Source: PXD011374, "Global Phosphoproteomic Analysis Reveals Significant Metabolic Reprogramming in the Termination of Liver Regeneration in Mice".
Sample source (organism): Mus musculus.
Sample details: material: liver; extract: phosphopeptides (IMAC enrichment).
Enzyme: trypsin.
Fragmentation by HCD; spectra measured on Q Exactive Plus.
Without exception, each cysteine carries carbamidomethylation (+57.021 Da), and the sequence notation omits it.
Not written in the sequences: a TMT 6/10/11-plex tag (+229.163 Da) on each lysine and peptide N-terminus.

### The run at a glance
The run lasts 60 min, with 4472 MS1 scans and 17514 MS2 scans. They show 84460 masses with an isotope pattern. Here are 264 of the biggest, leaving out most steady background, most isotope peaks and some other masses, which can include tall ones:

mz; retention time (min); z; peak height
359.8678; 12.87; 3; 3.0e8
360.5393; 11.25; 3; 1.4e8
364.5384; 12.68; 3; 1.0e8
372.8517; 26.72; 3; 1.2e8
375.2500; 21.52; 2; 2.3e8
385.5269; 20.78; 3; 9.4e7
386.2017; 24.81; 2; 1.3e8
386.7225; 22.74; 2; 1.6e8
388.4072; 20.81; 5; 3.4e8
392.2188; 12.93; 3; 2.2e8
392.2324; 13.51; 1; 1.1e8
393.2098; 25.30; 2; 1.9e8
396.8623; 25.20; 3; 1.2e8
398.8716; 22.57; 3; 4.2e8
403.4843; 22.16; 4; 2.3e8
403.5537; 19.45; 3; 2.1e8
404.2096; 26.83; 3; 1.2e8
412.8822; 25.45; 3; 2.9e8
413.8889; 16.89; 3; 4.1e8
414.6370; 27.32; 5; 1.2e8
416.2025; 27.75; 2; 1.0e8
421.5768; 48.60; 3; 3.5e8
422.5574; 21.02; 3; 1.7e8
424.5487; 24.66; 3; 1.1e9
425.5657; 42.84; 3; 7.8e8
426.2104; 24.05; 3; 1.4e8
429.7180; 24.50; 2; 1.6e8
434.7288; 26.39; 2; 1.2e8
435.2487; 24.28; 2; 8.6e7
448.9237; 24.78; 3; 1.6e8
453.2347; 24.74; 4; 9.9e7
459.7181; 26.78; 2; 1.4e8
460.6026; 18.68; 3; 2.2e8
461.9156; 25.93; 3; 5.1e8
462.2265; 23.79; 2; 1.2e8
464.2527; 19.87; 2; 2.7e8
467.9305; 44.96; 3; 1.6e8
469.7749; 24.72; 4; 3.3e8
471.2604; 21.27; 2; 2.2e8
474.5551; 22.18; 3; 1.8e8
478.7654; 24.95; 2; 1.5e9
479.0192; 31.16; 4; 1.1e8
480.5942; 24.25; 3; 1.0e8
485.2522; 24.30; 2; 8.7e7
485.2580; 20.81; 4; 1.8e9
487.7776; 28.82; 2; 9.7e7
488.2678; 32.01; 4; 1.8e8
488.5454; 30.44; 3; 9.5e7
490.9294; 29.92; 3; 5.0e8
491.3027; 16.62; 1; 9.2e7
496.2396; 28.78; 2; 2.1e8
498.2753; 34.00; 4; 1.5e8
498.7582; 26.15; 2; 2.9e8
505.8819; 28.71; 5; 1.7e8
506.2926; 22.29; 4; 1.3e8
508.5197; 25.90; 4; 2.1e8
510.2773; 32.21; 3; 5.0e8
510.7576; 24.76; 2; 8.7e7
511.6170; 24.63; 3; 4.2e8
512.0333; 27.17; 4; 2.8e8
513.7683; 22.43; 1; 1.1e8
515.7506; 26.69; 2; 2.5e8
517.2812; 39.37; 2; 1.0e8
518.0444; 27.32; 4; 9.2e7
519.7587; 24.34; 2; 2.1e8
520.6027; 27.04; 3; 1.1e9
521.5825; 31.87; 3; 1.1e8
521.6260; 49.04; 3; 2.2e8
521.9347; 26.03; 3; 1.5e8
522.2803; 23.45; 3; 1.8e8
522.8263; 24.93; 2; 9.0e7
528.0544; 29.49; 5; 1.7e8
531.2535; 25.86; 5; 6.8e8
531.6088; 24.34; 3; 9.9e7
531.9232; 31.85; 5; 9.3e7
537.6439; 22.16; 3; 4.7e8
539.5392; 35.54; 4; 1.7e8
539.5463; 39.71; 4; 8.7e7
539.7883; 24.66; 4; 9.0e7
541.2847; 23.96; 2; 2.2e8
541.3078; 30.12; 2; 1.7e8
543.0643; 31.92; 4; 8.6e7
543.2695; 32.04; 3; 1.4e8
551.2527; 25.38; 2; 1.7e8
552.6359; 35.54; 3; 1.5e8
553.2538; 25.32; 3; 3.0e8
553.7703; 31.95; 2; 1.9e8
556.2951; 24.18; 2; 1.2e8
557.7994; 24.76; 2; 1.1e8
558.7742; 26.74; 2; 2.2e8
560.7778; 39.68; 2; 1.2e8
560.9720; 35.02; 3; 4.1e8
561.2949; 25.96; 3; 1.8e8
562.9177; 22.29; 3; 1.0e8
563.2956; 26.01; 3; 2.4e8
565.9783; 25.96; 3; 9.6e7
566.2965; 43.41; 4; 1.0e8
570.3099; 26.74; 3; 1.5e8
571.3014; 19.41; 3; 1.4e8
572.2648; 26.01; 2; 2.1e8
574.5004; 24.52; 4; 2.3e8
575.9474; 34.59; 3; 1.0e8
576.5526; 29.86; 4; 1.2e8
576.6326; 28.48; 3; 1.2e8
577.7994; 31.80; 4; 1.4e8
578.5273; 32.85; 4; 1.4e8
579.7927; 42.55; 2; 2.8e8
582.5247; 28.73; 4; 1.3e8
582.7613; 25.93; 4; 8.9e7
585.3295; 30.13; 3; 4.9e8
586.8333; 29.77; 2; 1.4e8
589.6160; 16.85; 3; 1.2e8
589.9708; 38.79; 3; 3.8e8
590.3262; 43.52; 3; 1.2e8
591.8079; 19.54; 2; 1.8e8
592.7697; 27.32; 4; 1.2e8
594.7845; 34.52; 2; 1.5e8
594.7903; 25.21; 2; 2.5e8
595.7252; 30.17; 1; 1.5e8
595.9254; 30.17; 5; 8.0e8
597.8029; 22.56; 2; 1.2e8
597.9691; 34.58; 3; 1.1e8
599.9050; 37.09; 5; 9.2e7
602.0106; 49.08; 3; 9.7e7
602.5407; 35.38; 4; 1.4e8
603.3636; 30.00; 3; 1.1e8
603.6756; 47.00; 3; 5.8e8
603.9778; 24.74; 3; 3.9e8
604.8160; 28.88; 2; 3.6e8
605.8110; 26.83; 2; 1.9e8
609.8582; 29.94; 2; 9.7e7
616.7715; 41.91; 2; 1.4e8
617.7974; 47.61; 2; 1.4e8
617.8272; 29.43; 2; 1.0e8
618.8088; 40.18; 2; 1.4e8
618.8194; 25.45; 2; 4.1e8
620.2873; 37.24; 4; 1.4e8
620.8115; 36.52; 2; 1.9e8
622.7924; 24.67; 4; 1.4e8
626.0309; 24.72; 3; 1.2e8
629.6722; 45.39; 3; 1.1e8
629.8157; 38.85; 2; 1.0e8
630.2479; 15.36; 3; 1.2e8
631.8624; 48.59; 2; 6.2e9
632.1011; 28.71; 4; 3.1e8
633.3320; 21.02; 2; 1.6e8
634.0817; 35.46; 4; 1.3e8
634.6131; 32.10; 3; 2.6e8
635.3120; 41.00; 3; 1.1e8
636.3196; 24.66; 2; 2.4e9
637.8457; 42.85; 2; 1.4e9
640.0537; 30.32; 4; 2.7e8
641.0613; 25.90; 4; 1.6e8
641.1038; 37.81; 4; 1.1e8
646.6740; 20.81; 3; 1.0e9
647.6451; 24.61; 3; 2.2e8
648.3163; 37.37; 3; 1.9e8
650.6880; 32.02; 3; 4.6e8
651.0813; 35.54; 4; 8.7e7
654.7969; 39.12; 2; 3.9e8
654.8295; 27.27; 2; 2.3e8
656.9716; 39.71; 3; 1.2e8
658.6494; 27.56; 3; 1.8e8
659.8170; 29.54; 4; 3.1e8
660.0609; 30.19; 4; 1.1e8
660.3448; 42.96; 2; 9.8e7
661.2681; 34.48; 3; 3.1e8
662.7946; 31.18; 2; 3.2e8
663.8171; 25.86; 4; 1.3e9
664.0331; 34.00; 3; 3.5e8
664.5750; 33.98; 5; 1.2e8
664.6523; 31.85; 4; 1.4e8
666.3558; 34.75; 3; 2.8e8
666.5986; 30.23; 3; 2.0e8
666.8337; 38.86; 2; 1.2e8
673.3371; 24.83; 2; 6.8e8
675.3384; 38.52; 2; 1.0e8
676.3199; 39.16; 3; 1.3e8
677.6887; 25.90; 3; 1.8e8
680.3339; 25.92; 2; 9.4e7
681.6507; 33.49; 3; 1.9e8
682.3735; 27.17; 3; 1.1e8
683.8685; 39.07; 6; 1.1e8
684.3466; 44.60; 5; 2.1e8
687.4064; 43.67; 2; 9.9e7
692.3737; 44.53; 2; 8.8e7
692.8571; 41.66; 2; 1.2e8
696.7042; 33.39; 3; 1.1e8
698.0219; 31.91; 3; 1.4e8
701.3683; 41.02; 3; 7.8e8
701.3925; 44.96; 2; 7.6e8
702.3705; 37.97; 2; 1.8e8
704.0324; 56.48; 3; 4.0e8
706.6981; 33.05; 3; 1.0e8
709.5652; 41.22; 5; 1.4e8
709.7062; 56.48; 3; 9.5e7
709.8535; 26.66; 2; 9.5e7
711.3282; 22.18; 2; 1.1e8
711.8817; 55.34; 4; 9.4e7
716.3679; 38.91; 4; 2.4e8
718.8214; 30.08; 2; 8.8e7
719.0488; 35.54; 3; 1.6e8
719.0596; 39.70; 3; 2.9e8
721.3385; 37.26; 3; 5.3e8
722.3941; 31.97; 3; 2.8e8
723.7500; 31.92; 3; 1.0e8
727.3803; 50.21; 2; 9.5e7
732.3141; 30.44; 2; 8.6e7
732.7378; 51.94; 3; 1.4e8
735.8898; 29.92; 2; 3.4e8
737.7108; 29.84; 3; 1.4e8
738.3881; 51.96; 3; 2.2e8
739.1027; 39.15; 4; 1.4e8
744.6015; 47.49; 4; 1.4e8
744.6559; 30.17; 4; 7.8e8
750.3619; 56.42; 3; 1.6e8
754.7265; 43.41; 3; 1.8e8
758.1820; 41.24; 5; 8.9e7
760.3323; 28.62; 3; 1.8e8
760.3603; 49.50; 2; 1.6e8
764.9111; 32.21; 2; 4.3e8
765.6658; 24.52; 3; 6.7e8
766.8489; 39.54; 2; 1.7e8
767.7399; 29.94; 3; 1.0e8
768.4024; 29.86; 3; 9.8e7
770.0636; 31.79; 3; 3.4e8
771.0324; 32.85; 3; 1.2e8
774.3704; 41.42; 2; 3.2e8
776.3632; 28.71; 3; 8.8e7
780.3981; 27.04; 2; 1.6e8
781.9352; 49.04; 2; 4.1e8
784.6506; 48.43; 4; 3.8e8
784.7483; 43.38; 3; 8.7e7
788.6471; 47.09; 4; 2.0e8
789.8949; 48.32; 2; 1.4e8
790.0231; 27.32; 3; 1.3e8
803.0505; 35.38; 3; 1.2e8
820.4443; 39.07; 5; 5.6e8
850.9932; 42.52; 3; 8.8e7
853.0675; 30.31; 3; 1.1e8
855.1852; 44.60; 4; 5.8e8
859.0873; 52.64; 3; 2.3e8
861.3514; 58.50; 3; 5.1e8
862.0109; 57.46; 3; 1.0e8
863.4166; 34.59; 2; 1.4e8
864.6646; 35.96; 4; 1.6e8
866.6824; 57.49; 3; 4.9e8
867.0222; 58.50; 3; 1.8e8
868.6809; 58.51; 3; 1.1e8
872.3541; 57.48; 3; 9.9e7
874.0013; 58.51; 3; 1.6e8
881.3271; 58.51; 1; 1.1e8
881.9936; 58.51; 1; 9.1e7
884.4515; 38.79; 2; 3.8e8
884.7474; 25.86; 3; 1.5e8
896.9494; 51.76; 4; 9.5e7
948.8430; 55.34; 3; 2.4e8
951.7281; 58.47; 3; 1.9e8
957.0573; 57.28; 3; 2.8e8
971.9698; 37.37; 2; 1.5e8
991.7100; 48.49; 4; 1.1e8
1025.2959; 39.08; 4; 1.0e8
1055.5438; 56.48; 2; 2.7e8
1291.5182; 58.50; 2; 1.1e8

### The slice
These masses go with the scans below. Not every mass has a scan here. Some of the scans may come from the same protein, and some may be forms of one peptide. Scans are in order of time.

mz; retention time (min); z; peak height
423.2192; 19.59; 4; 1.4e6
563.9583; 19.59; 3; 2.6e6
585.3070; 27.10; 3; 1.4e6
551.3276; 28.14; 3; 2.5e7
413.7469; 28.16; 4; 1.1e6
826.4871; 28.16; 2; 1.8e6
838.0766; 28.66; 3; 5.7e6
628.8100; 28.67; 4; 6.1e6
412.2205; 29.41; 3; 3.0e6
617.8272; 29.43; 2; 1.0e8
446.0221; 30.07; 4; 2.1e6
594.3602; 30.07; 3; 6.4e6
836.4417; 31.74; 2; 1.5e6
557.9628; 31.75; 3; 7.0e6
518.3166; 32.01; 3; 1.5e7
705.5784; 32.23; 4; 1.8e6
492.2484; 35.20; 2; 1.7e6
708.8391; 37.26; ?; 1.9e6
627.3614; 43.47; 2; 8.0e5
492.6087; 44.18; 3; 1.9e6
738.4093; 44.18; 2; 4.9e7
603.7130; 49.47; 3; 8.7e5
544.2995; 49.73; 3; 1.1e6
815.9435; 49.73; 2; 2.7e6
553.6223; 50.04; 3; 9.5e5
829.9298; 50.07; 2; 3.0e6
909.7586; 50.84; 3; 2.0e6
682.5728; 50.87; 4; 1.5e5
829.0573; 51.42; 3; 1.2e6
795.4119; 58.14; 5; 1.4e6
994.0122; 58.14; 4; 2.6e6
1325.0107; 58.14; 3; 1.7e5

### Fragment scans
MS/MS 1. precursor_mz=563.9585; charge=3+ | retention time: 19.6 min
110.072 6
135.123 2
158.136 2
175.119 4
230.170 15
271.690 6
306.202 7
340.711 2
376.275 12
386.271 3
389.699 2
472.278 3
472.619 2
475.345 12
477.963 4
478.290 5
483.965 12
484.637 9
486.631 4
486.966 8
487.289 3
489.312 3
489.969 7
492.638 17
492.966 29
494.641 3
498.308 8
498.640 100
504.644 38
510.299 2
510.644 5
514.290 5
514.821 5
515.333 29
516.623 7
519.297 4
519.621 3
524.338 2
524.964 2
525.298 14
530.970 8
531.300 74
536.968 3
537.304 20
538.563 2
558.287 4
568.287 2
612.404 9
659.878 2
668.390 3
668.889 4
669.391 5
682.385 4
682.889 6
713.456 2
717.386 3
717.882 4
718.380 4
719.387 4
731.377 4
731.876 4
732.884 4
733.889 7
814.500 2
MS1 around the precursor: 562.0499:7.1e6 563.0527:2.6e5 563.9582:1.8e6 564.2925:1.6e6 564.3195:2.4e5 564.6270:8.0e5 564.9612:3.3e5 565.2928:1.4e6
Putative peptide: RRS[Phospho]S[Phospho]TTHVK (high)
Protein: Ras-related and estrogen-regulated growth inhibitor (Rerg, Q8R367)
Explained peaks:
ion	m/z
imm. H	110.07
tag ion	230.17
b2++	271.69
b3-H3PO4++	306.20
y1	376.28
b1	386.27
b4-H3PO4++	389.70
y2	475.35
parent-H3PO4+++	531.30
parent-NH3+++	558.29
y3	612.40
y4	713.46
y5	814.50

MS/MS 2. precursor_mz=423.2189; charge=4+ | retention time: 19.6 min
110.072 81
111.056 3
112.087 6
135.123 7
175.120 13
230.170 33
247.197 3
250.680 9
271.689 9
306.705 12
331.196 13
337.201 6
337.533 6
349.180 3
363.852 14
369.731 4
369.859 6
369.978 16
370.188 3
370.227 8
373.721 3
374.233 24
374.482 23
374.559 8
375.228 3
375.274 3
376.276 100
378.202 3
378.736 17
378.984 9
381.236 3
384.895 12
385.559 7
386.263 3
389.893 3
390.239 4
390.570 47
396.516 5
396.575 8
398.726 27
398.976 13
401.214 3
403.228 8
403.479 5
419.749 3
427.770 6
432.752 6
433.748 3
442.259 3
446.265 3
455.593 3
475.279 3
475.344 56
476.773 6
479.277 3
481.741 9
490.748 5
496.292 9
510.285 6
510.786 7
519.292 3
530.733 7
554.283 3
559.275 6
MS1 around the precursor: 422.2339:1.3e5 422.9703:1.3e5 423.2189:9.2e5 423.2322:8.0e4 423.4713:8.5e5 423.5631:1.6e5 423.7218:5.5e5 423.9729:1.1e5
Putative peptide: RRS[Phospho]S[Phospho]TTHVK (low) / RRS[Phospho]ST[Phospho]THVK (very low) / RRSS[Phospho]T[Phospho]THVK (very low) / RRS[Phospho]STT[Phospho]HVK (very low)
Same sequence; the site is what is uncertain.
Protein: Ras-related and estrogen-regulated growth inhibitor (Rerg, Q8R367), if the peptide is right
Explained peaks, taking the likeliest candidate:
ion	m/z
imm. H	110.07
imm. R-NH3	112.09
tag ion	230.17
b2++	271.69
y3++	306.71
y1	376.28
parent-H3PO4++++	398.73
parent-H3PO4++++ isotope	398.98
y6-H3PO4++	442.26
y2	475.34
b6-H3PO4++	490.75
b6-H2O++	530.73
b7-H3PO4++	559.28

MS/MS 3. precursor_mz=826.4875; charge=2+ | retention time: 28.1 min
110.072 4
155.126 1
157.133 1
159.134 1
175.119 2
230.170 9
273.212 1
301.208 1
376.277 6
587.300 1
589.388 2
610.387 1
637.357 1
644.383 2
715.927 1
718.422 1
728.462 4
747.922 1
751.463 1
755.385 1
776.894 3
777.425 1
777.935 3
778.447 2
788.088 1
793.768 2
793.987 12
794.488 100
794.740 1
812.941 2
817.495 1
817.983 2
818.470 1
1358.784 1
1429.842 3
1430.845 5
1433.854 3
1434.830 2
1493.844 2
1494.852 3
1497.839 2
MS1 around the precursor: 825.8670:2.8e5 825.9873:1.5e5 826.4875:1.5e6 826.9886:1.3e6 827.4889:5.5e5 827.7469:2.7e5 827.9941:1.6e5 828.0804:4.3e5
Putative peptide: AM[Oxidation]KEENVK (fairly high)
Protein: Carbamoyl-phosphate synthase [ammonia], mitochondrial (Cps1, Q8C196)
Explained peaks:
ion	m/z
tag ion	230.17
a1	273.21
b1	301.21
y1	376.28
y3	589.39
y4	718.42
parent-CH4SO++	794.49
parent-H2O++	817.50
parent-NH3++	817.98

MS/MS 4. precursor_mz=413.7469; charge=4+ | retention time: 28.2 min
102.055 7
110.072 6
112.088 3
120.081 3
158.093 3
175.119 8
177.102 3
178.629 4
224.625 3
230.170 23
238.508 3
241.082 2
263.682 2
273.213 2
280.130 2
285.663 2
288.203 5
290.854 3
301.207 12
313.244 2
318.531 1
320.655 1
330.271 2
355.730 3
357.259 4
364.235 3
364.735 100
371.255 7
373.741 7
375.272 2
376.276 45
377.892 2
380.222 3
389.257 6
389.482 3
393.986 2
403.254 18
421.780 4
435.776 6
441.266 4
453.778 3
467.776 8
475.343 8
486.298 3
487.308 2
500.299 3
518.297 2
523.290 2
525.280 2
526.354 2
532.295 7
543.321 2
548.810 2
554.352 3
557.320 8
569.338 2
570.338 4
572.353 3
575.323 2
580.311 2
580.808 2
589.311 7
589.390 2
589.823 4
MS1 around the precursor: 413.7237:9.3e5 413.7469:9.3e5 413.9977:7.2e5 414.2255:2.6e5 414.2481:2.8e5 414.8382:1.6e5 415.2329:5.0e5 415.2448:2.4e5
The same neutral mass as scan 3, in a different charge state and at about the same time. Shared peaks include that scan's b1, y1 and y3.
Putative peptide: AM[Oxidation]KEENVK (high)
Protein: Carbamoyl-phosphate synthase [ammonia], mitochondrial (Cps1, Q8C196)
Explained peaks:
ion	m/z
imm. E	102.06
tag ion	230.17
a1	273.21
b1	301.21
y1	376.28
b3++	403.25
b4++	467.78
y2	475.34
b5-H2O++	523.29
b5++	532.30
b6-H2O++	580.31
b6-NH3++	580.81
y3	589.39

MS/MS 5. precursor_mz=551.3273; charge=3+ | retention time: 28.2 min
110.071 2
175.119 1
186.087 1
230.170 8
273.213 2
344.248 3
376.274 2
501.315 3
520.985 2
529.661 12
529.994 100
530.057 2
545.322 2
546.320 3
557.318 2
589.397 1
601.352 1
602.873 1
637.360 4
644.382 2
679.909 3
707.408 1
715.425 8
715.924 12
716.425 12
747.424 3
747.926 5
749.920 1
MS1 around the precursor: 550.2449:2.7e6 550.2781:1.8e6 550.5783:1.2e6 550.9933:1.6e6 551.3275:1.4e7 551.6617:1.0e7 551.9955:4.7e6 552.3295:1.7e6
Putative peptide: AM[Oxidation]KEENVK (fairly high)
Protein: Carbamoyl-phosphate synthase [ammonia], mitochondrial (Cps1, Q8C196)
Explained peaks:
ion	m/z
tag ion	230.17
a1	273.21
y1	376.27
parent-CH4SO+++	529.99
parent-H2O+++	545.32
y3	589.40
y6++	602.87

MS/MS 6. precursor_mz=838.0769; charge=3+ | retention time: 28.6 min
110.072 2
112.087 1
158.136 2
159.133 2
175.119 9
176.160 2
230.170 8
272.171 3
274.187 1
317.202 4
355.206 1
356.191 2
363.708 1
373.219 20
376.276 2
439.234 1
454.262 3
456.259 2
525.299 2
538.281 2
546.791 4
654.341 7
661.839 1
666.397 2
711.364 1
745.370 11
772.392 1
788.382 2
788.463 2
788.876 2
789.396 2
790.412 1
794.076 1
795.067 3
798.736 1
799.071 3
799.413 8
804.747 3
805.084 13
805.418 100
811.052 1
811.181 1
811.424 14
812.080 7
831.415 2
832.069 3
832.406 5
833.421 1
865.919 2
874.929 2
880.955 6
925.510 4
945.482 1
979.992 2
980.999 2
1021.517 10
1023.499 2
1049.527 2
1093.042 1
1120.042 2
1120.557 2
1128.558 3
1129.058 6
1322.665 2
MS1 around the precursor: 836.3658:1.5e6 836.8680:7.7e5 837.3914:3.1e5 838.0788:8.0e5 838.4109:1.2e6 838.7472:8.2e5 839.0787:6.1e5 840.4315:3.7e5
Putative peptide: SHAEGPQRPGQDATSPLT[Phospho]PTR (fairly high)
Protein: Crystallin beta-gamma domain containing 1 (Crybg1, A0A0G2JG52)
Explained peaks:
ion	m/z
imm. H	110.07
imm. R-NH3	112.09
y1	175.12
tag ion	230.17
b1	317.20
y3-H2O	355.21
y3	373.22
b2	454.26
y4-H3PO4	456.26
b3	525.30
b8-NH3++	538.28
b8++	546.79
b4	654.34
y13-H3PO4++	661.84
y6-H3PO4	666.40
b5	711.36
b12++	745.37
y14++	788.88
b6-H2O	790.41
parent-H3PO4+++	805.42
b14++	831.42
parent-H2O+++	832.07
parent-NH3+++	832.41
b15-H2O++	865.92
b15++	874.93
y17-H3PO4++	880.96
y9-H3PO4	925.51
y18-H3PO4++	945.48
b17++	979.99
y19-H3PO4++	981.00
b18-H3PO4++	1021.52
y20-H3PO4++	1049.53
b20-H3PO4++	1120.56
y13-H3PO4	1322.67

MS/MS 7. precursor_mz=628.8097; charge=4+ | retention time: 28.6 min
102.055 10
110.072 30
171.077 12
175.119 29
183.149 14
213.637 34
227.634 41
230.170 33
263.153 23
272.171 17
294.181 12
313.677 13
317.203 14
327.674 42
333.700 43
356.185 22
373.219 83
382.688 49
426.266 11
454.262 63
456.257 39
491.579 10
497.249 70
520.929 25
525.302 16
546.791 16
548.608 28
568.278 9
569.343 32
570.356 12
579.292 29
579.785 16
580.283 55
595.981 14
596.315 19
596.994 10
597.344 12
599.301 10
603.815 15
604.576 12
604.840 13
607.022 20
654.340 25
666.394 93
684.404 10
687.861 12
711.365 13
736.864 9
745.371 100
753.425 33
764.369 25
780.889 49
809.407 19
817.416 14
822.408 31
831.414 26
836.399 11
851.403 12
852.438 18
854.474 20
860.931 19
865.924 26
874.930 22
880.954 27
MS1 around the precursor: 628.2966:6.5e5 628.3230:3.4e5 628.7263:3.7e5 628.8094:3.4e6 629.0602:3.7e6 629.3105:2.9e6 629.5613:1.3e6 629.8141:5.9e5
Same neutral mass as scan 6, in a different charge state and at about the same time. Recurring here: that scan's b4, b5, b8++, b12++, b14++, b15++, y1 and y3.
Putative peptide: SHAEGPQRPGQDATSPLT[Phospho]PTR (high)
Protein: Crystallin beta-gamma domain containing 1 (Crybg1, A0A0G2JG52)
Explained peaks:
ion	m/z
imm. E	102.06
imm. H	110.07
y1	175.12
b2++	227.63
tag ion	230.17
b3++	263.15
b1	317.20
b4++	327.67
y6-H3PO4++	333.70
b5++	356.19
y3	373.22
y6++	382.69
a2	426.27
b2	454.26
y4-H3PO4	456.26
b12+++	497.25
b13+++	520.93
b3	525.30
b8++	546.79
y5-H3PO4	569.34
b4	654.34
y6-H3PO4	666.39
b11++	687.86
b5	711.37
b12-NH3++	736.86
b12++	745.37
y7-H3PO4	753.43
y6	764.37
b13++	780.89
b14-H2O++	822.41
b14++	831.41
y7	851.40
y16-H3PO4++	852.44
y8-H3PO4	854.47
b15-H2O++	865.92
b15++	874.93
y17-H3PO4++	880.95

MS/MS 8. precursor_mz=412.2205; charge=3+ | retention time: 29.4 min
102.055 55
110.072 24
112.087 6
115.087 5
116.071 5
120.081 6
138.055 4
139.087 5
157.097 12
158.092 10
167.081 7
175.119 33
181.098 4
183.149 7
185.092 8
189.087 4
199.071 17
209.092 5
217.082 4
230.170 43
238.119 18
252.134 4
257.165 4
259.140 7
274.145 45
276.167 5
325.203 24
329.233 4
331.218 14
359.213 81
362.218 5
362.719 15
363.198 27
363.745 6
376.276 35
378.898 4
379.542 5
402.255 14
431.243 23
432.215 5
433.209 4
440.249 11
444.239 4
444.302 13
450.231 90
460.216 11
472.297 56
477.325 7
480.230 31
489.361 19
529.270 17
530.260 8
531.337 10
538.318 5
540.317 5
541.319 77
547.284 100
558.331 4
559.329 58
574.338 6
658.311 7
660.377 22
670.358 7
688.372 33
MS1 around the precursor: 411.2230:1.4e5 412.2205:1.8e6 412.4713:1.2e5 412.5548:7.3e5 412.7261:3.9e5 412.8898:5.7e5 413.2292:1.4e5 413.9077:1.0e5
Putative peptide: ELSEPSSTR (high)
Protein: Carbamoyl-phosphate synthase [ammonia], mitochondrial (Cps1, Q8C196)
Explained peaks:
ion	m/z
imm. E	102.06
imm. R-NH3	112.09
internal-PS-CO	157.10
y1-NH3	158.09
internal-PS-H2O	167.08
y1	175.12
internal-PS	185.09
internal-ST	189.09
internal-SE-H2O	199.07
internal-SE	217.08
tag ion	230.17
y2-NH3	259.14
y5++	274.15
y2	276.17
a1	331.22
b1	359.21
y3	363.20
y4-H2O	432.22
y4-NH3	433.21
a2	444.30
y4	450.23
b2	472.30
y5-H2O	529.27
y5-NH3	530.26
a3	531.34
b3-H2O	541.32
y5	547.28
b3	559.33
y6-H2O	658.31
a4	660.38
b4-H2O	670.36
b4	688.37

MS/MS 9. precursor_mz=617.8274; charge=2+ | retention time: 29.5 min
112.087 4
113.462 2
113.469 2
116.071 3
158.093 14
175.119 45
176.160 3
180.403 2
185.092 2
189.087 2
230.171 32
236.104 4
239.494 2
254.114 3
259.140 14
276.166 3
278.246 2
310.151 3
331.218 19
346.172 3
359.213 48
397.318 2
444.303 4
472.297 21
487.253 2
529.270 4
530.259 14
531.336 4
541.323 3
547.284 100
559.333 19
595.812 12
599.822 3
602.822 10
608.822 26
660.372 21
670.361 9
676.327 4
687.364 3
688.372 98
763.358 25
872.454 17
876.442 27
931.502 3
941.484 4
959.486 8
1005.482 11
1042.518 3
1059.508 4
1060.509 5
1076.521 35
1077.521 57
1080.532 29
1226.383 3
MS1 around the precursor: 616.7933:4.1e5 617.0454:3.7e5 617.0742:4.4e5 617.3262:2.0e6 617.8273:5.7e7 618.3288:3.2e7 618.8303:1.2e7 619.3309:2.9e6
Same neutral mass as scan 8, at another charge and at about the same time. The peaks in common include scan 8's b1, b2, b3, b4, y1, y2 and y5.
Putative peptide: ELSEPSSTR (high)
Protein: Carbamoyl-phosphate synthase [ammonia], mitochondrial (Cps1, Q8C196)
Explained peaks:
ion	m/z
imm. R-NH3	112.09
y1-NH3	158.09
y1	175.12
internal-PS	185.09
internal-ST	189.09
tag ion	230.17
y2-NH3	259.14
y2	276.17
a1	331.22
y3-NH3	346.17
b1	359.21
a2	444.30
b2	472.30
y5-H2O	529.27
y5-NH3	530.26
a3	531.34
b3-H2O	541.32
y5	547.28
b3	559.33
parent-H2O++	608.82
a4	660.37
b4-H2O	670.36
y6	676.33
b4	688.37
y7	763.36
b6	872.45
y8	876.44
b7-H2O	941.48
b7	959.49
b8-H2O	1042.52

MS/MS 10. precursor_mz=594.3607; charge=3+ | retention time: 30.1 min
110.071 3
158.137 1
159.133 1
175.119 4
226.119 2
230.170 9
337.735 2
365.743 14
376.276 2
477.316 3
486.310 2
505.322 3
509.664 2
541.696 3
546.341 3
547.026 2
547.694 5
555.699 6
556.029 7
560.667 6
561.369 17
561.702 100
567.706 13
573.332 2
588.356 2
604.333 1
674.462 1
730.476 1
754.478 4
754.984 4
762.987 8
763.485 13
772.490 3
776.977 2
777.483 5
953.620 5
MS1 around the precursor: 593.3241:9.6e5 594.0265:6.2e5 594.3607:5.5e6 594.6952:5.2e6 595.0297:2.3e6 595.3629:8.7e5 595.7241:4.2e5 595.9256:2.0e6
Putative peptide: SKPLS[Phospho]PTKR (fairly high)
Protein: Crystallin beta-gamma domain containing 1 (Crybg1, A0A0G2JG52)
Explained peaks:
ion	m/z
y1	175.12
tag ion	230.17
b2++	337.74
y4++	365.74
b5-H3PO4++	477.32
y7-H3PO4++	505.32
parent-H3PO4+++	561.70
parent-H2O+++	588.36
b2	674.46
y4	730.48
b5-H3PO4	953.62

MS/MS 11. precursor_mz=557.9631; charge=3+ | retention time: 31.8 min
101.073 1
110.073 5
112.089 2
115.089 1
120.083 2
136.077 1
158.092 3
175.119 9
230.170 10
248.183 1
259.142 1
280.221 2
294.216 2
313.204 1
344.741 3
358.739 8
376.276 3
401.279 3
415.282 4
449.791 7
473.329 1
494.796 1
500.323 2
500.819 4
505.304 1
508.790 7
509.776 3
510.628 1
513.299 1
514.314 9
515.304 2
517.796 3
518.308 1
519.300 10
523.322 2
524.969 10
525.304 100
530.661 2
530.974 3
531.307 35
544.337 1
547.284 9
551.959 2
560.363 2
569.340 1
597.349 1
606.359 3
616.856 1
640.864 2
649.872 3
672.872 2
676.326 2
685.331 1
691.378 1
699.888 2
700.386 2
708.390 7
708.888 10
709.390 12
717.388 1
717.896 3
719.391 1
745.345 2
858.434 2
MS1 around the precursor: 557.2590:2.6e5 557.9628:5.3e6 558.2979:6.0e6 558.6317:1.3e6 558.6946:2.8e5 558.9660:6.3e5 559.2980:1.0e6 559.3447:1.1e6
Compared with scan 9, this peptide measures about 437.23 Da heavier. Shared peaks include that scan's y1, y5 and y6.
Putative peptide: KELS[Phospho]EPSSTR (high)
Protein: Carbamoyl-phosphate synthase [ammonia], mitochondrial (Cps1, Q8C196)
Explained peaks:
ion	m/z
y1-NH3	158.09
y1	175.12
tag ion	230.17
y2-NH3	259.14
b1++	294.22
b2++	358.74
b3++	415.28
b4-H3PO4++	449.79
b5-H3PO4++	514.31
parent-H3PO4+++	525.30
y5	547.28
parent-H2O+++	551.96
b7-H3PO4++	606.36
b8-H3PO4++	649.87
y6	676.33
y7-H3PO4	745.35
y8-H3PO4	858.43

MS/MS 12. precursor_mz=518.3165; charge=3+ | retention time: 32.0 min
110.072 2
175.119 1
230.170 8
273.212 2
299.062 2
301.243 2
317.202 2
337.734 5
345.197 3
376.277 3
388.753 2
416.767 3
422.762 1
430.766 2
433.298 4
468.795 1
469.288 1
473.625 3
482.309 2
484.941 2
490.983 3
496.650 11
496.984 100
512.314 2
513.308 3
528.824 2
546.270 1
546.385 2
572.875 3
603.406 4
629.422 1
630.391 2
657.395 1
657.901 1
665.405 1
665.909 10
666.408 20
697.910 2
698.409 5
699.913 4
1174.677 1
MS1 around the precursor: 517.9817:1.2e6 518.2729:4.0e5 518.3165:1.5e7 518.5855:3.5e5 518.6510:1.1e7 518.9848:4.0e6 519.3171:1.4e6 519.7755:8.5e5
Putative peptide: DKGTM[Oxidation]LGK (fairly high)
Protein: Carbamoyl-phosphate synthase [ammonia], mitochondrial (Cps1, Q8C196)
Explained peaks:
ion	m/z
tag ion	230.17
a1	317.20
b1	345.20
y1	376.28
b4++	430.77
y2	433.30
parent-CH4SO+++	496.98
parent-H2O+++	512.31
y3	546.39
y4-CH4SO	629.42

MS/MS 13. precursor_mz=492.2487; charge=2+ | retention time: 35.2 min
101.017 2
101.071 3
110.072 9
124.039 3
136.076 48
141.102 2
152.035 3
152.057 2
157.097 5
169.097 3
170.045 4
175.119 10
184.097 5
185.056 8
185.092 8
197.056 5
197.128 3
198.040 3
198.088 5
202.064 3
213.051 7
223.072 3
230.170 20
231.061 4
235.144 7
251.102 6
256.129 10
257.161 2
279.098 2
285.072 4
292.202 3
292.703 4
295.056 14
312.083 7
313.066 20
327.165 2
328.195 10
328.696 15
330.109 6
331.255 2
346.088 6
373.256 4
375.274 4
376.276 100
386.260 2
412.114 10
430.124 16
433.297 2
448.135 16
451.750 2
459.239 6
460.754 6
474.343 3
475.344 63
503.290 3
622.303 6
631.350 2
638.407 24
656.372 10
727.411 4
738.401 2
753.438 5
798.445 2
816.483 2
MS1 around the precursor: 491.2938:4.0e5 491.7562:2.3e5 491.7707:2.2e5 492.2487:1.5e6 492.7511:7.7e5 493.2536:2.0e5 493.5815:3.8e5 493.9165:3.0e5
Putative peptide: none found

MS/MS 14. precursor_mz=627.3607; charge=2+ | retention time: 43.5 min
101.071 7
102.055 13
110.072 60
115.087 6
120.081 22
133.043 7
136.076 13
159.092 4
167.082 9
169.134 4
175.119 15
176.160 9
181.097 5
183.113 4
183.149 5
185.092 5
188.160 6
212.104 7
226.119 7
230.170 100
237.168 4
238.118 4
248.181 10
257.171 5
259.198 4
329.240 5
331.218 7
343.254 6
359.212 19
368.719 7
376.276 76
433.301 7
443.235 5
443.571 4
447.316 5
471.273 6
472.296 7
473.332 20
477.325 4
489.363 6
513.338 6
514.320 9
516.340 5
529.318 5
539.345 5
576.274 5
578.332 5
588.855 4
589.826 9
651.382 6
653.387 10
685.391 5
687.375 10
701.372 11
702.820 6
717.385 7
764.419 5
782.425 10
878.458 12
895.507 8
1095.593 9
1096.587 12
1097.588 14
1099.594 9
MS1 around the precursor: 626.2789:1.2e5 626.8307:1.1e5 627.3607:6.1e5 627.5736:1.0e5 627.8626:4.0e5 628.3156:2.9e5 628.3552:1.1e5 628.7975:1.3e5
Putative peptide: EIGFSDK (fairly high)
Protein: Carbamoyl-phosphate synthase [ammonia], mitochondrial (Cps1, Q8C196)
Explained peaks:
ion	m/z
imm. E	102.06
imm. F	120.08
tag ion	230.17
a1	331.22
b1	359.21
y1	376.28
b2	472.30
b3	529.32
y3	578.33
y5-H2O	764.42
y5	782.43
y6	895.51

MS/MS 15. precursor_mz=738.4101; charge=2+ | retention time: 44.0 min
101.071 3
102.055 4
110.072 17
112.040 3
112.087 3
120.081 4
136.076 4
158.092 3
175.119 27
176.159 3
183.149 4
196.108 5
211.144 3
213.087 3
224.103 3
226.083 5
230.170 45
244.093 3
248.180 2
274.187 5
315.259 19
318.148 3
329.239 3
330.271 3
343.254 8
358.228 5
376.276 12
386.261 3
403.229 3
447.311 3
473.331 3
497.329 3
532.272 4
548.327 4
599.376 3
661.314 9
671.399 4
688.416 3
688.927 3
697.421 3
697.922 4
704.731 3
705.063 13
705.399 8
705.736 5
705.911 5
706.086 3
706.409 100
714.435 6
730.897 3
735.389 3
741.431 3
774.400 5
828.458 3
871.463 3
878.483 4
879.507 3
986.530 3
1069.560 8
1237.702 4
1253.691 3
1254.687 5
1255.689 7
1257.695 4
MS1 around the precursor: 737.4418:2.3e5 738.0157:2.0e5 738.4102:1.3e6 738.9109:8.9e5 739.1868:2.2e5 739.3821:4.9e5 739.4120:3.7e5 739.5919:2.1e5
Putative peptide: IM[Oxidation]GTSPLQIDR (high)
Protein: Carbamoyl-phosphate synthase [ammonia], mitochondrial (Cps1, Q8C196)
Explained peaks:
ion	m/z
imm. Q	101.07
imm. R-NH3	112.09
y1-NH3	158.09
y1	175.12
tag ion	230.17
a1	315.26
b1	343.25
y3	403.23
parent-CH4SO++	706.41
b5	735.39
y6	741.43
y7	828.46
y9	986.53
y10-CH4SO	1069.56
b10-CH4SO	1237.70

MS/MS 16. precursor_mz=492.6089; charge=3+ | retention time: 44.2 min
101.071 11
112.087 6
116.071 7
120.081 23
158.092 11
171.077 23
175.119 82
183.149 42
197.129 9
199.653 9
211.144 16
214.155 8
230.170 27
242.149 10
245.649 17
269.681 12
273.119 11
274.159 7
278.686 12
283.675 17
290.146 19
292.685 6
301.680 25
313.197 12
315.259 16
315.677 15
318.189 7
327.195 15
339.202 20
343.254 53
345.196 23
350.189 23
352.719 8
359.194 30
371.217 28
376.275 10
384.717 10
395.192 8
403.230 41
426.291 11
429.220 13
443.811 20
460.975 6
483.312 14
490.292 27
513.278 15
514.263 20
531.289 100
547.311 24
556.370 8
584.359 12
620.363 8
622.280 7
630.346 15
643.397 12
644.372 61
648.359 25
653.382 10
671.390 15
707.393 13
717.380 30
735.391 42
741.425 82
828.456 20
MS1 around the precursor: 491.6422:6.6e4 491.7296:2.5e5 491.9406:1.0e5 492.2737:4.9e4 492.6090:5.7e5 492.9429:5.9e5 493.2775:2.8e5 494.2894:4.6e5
The same neutral mass as scan 15, in a different charge state and at about the same time. The peaks in common include that scan's b1, b5, y1, y3, y6 and y7.
Putative peptide: IM[Oxidation]GTSPLQIDR (high)
Protein: Carbamoyl-phosphate synthase [ammonia], mitochondrial (Cps1, Q8C196)
Explained peaks:
ion	m/z
imm. Q	101.07
imm. R-NH3	112.09
y1-NH3	158.09
y1	175.12
internal-PL-CO	183.15
internal-PL	211.14
internal-LQ-CO	214.16
tag ion	230.17
internal-LQ	242.15
y2-NH3	273.12
y2	290.15
a1	315.26
internal-PLQ	339.20
b1	343.25
y6++	371.22
y3	403.23
b2-CH4SO	426.29
b3-CH4SO	483.31
b2	490.29
y4-H2O	513.28
y4-NH3	514.26
y4	531.29
b3	547.31
b4-CH4SO	584.36
a4	620.36
b4-H2O	630.35
y5	644.37
b4	648.36
b5-CH4SO	671.39
a5	707.39
b5-H2O	717.38
b5	735.39
y6	741.43
y7	828.46

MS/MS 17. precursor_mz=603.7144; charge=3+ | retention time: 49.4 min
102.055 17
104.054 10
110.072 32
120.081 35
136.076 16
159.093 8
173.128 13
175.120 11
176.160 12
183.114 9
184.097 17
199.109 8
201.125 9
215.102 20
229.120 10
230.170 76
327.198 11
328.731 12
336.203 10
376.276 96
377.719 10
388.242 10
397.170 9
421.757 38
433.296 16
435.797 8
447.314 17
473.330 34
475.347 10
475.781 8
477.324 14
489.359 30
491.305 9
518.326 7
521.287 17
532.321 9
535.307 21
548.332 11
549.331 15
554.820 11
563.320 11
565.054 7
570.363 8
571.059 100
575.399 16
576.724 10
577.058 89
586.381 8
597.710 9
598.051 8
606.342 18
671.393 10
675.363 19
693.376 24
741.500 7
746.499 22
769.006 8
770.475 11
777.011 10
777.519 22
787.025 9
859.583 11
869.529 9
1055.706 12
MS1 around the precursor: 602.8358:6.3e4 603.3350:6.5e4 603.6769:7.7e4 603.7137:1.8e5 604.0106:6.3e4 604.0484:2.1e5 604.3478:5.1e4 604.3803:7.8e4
Putative peptide: S[Phospho]KPVLGSIIK (high)
Protein: Phenylalanine-4-hydroxylase (Pah, P16331)
Explained peaks:
ion	m/z
tag ion	230.17
b2-H3PO4++	328.73
y1	376.28
b2++	377.72
b1	397.17
b4++	475.78
y2	489.36
b5++	532.32
parent-H3PO4+++	571.06
parent-H2O+++	597.71
y5	746.50
y6	859.58
y8	1055.71

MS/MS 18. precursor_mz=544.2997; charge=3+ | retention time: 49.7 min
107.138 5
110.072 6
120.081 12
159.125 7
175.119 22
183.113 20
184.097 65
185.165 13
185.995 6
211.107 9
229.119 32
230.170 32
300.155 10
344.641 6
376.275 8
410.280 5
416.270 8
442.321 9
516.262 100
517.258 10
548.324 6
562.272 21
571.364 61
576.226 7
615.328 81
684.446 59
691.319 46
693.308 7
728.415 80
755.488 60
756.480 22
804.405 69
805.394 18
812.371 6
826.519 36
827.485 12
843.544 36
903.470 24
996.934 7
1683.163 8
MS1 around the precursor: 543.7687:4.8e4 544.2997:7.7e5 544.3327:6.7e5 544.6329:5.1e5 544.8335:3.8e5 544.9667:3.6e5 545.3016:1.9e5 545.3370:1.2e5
Putative peptide: GNDVLVIECNLR (high)
Protein: Carbamoyl-phosphate synthase [ammonia], mitochondrial (Cps1, Q8C196)
Explained peaks:
ion	m/z
y1	175.12
tag ion	230.17
b3	516.26
y4	562.27
b4	615.33
y5	691.32
b5	728.42
y6	804.41
b6	827.49
y7	903.47

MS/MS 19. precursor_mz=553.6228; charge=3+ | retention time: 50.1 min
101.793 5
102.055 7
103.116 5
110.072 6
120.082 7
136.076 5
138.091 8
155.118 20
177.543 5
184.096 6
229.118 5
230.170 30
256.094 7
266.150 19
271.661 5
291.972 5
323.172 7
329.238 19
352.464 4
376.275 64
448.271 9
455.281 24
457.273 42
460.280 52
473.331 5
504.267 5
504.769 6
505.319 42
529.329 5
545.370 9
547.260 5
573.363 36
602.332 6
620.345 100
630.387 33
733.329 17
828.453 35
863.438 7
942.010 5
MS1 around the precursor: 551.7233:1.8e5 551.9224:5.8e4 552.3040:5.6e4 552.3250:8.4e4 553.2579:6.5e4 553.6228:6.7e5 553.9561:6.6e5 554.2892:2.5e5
Putative peptide: VMIGES[Phospho]IDEK (fairly high)
Protein: Carbamoyl-phosphate synthase [ammonia], mitochondrial (Cps1, Q8C196)
Explained peaks:
ion	m/z
imm. E	102.06
internal-ID	229.12
tag ion	230.17
b1	329.24
y1	376.28
b2	460.28
y2	505.32
a3	545.37
b3	573.36
y3-H2O	602.33
y3	620.35
b4	630.39
b6-H3PO4	828.45

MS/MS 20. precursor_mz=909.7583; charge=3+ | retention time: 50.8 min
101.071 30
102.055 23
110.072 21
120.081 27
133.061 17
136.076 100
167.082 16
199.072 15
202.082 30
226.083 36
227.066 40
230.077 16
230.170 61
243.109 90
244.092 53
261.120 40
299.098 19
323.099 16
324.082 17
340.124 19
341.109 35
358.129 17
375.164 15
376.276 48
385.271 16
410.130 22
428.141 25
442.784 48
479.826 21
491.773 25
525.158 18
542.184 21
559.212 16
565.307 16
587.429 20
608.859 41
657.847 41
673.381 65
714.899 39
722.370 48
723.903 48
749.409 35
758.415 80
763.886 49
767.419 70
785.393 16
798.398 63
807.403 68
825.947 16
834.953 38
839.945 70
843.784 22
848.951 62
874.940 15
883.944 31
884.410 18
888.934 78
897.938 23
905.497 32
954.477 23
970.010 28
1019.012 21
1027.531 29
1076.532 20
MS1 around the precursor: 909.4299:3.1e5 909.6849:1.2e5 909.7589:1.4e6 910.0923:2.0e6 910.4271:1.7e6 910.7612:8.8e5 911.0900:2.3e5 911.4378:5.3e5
Putative peptide: KLS[Phospho]DFGQETSYIEDNSNQN (high)
Protein: Phenylalanine-4-hydroxylase (Pah, P16331)
Explained peaks:
ion	m/z
imm. Q	101.07
imm. E	102.06
imm. F	120.08
y1	133.06
imm. Y	136.08
internal-NS	202.08
internal-DN	230.08
tag ion	230.17
y2-H2O	243.11
y2-NH3	244.09
y2	261.12
y3	375.16
b3-H3PO4++	385.27
b4-H3PO4++	442.78
b4++	491.77
y5-NH3	559.21
b5++	565.31
b1	587.43
b7-H3PO4++	608.86
b7++	657.85
b8-H3PO4++	673.38
b8++	722.37
b9-H3PO4++	723.90
b9-H2O++	763.89
b10-H3PO4++	767.42
b10-H2O++	807.40
b11-H3PO4++	848.95
b11-H2O++	888.93
b11++	897.94
b12-H3PO4++	905.50
b12++	954.48
b13-H3PO4++	970.01
b13++	1019.01
b14-H3PO4++	1027.53

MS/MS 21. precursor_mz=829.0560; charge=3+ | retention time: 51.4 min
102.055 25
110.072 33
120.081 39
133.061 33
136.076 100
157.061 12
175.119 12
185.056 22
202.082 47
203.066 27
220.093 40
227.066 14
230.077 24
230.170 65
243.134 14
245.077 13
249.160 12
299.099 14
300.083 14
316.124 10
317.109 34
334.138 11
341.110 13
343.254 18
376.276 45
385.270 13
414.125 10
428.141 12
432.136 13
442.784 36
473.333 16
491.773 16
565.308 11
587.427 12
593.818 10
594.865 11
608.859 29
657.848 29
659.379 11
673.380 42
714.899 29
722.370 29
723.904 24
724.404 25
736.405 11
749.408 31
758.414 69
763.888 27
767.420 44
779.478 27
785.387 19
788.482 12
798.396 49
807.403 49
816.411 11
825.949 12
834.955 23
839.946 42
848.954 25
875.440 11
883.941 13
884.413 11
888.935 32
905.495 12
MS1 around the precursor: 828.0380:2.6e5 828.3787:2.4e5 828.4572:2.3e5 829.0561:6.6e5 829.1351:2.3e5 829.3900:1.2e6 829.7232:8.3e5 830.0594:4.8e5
Compared with scan 20, the neutral mass is about 242.11 Da lighter. Shared peaks include that scan's b1, b4++, b5++, b7++, b8++ and y1.
Putative peptide: KLS[Phospho]DFGQETSYIEDNSN (high)
Protein: Phenylalanine-4-hydroxylase (Pah, P16331)
Explained peaks:
ion	m/z
imm. E	102.06
imm. F	120.08
y1	133.06
imm. Y	136.08
y2-H2O	202.08
y2-NH3	203.07
y2	220.09
internal-ED-H2O	227.07
internal-DN	230.08
tag ion	230.17
internal-IE	243.13
internal-ED	245.08
y3-H2O	316.12
y3-NH3	317.11
y3	334.14
b3-H3PO4++	385.27
y4-NH3	432.14
b4-H3PO4++	442.78
b4++	491.77
b5++	565.31
b1	587.43
b6++	593.82
b7-H3PO4++	608.86
b7++	657.85
b8-H3PO4++	673.38
b8++	722.37
b9-H3PO4++	723.90
b9-H3PO4++ isotope	724.40
b9-H2O++	763.89
b10-H3PO4++	767.42
b10-H2O++	807.40
b10++	816.41
b11-H3PO4++	848.95
b11-H2O++	888.94
b12-H3PO4++	905.50

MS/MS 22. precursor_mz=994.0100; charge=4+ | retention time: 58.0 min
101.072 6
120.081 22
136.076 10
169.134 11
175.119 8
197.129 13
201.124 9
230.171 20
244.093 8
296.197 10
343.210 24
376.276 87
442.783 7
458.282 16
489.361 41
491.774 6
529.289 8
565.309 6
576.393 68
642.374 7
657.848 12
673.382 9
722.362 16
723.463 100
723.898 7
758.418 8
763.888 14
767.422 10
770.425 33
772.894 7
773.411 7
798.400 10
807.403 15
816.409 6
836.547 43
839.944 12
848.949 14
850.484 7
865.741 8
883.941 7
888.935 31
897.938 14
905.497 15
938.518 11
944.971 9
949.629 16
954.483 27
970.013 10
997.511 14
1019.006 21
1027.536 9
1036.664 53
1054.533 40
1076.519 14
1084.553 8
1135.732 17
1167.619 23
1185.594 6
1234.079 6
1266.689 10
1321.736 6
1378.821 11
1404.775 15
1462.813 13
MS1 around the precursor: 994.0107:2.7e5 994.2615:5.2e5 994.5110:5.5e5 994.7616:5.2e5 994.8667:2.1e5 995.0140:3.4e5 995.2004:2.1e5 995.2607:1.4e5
Relative to scan 20, this peptide measures about 1245.76 Da heavier. Recurring here: that scan's b4++, b5++, b7++, b11++, b12++ and b13++. Moved by the same mass: that scan's y1 to 1378.82 (y11 here).
Putative peptide: KLS[Phospho]DFGQETSYIEDNSNQN[Deamidated]GAVSLIFSLK (fairly high) / KLS[Phospho]DFGQETSYIEDNSNQNGAVSLIFSLK via the M+1 peak (very low)
The extra dalton could be deamidation or an isotope peak.
Protein: Phenylalanine-4-hydroxylase (Pah, P16331)
Explained peaks, taking the likeliest candidate:
ion	m/z
imm. Q	101.07
imm. F	120.08
imm. Y	136.08
internal-SL	201.12
tag ion	230.17
internal-QN[Deamidated]	244.09
y1	376.28
b4-H3PO4++	442.78
y2	489.36
b4++	491.77
b5++	565.31
y3	576.39
b7++	657.85
b8-H3PO4++	673.38
y4	723.46
b9-H3PO4++	723.90
b9-H2O++	763.89
b10-H3PO4++	767.42
b9++	772.89
b10-H2O++	807.40
b10++	816.41
y5	836.55
b11-H3PO4++	848.95
b3-NH3	850.48
b11-H2O++	888.94
b11++	897.94
b12-H3PO4++	905.50
y6	949.63
b12++	954.48
b13-H3PO4++	970.01
b13++	1019.01
b14-H3PO4++	1027.54
y7	1036.66
b14++	1076.52
b15-H3PO4++	1084.55
y8	1135.73
b17++	1234.08
y11	1378.82

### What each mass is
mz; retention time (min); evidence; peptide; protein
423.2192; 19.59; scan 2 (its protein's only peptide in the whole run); RRS[Phospho]S[Phospho]TTHVK (only a guess); Rerg, if the peptide is right (rests on one peptide)
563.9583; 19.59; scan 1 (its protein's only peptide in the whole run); RRS[Phospho]S[Phospho]TTHVK; Rerg (rests on one peptide)
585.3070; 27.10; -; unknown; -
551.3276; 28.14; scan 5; AM[Oxidation]KEENVK; Cps1
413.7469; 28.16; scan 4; AM[Oxidation]KEENVK; Cps1
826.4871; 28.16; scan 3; AM[Oxidation]KEENVK; Cps1
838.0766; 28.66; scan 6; SHAEGPQRPGQDATSPLT[Phospho]PTR; Crybg1
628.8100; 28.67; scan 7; SHAEGPQRPGQDATSPLT[Phospho]PTR; Crybg1
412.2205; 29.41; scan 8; ELSEPSSTR; Cps1
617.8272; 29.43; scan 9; ELSEPSSTR; Cps1
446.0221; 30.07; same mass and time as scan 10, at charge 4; SKPLS[Phospho]PTKR; Crybg1
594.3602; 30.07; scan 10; SKPLS[Phospho]PTKR; Crybg1
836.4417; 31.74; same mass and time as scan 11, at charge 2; KELS[Phospho]EPSSTR; Cps1
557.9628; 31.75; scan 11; KELS[Phospho]EPSSTR; Cps1
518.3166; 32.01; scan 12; DKGTM[Oxidation]LGK; Cps1
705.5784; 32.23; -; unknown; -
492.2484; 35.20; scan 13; unknown; -
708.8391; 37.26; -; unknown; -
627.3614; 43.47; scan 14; EIGFSDK; Cps1
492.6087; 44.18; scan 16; IM[Oxidation]GTSPLQIDR; Cps1
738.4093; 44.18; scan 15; IM[Oxidation]GTSPLQIDR; Cps1
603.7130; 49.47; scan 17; S[Phospho]KPVLGSIIK; Pah
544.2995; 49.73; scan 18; GNDVLVIECNLR; Cps1
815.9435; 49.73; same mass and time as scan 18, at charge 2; GNDVLVIECNLR; Cps1
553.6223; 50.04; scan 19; VMIGES[Phospho]IDEK; Cps1
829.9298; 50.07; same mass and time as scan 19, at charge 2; VMIGES[Phospho]IDEK; Cps1
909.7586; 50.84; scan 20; KLS[Phospho]DFGQETSYIEDNSNQN; Pah
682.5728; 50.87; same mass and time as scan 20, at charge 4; KLS[Phospho]DFGQETSYIEDNSNQN; Pah
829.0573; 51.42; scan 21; KLS[Phospho]DFGQETSYIEDNSN; Pah
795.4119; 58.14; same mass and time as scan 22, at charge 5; KLS[Phospho]DFGQETSYIEDNSNQN[Deamidated]GAVSLIFSLK; Pah
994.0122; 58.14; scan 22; KLS[Phospho]DFGQETSYIEDNSNQN[Deamidated]GAVSLIFSLK; Pah
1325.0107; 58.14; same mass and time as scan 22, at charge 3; KLS[Phospho]DFGQETSYIEDNSNQN[Deamidated]GAVSLIFSLK; Pah

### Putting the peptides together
- Scans 3, 4, 5, 8, 9, 11, 12, 14, 15, 16, 18 and 19: 8 peptides of Carbamoyl-phosphate synthase [ammonia], mitochondrial (Cps1, Q8C196). These scans cover residues 175-182, 451-458, 841-850, 909-915, 1075-1085, 1248-1259 and 1282-1291 of its 1500 residues.
- Scans 6, 7 and 10: 2 peptides of Crystallin beta-gamma domain containing 1 (Crybg1, A0A0G2JG52). These scans cover residues 469-477 and 1012-1032 of its 2065 residues.
- Scans 17, 20, 21 and 22: 4 peptides of Phenylalanine-4-hydroxylase (Pah, P16331). These scans cover residues 14-42 and 87-96 of its 453 residues.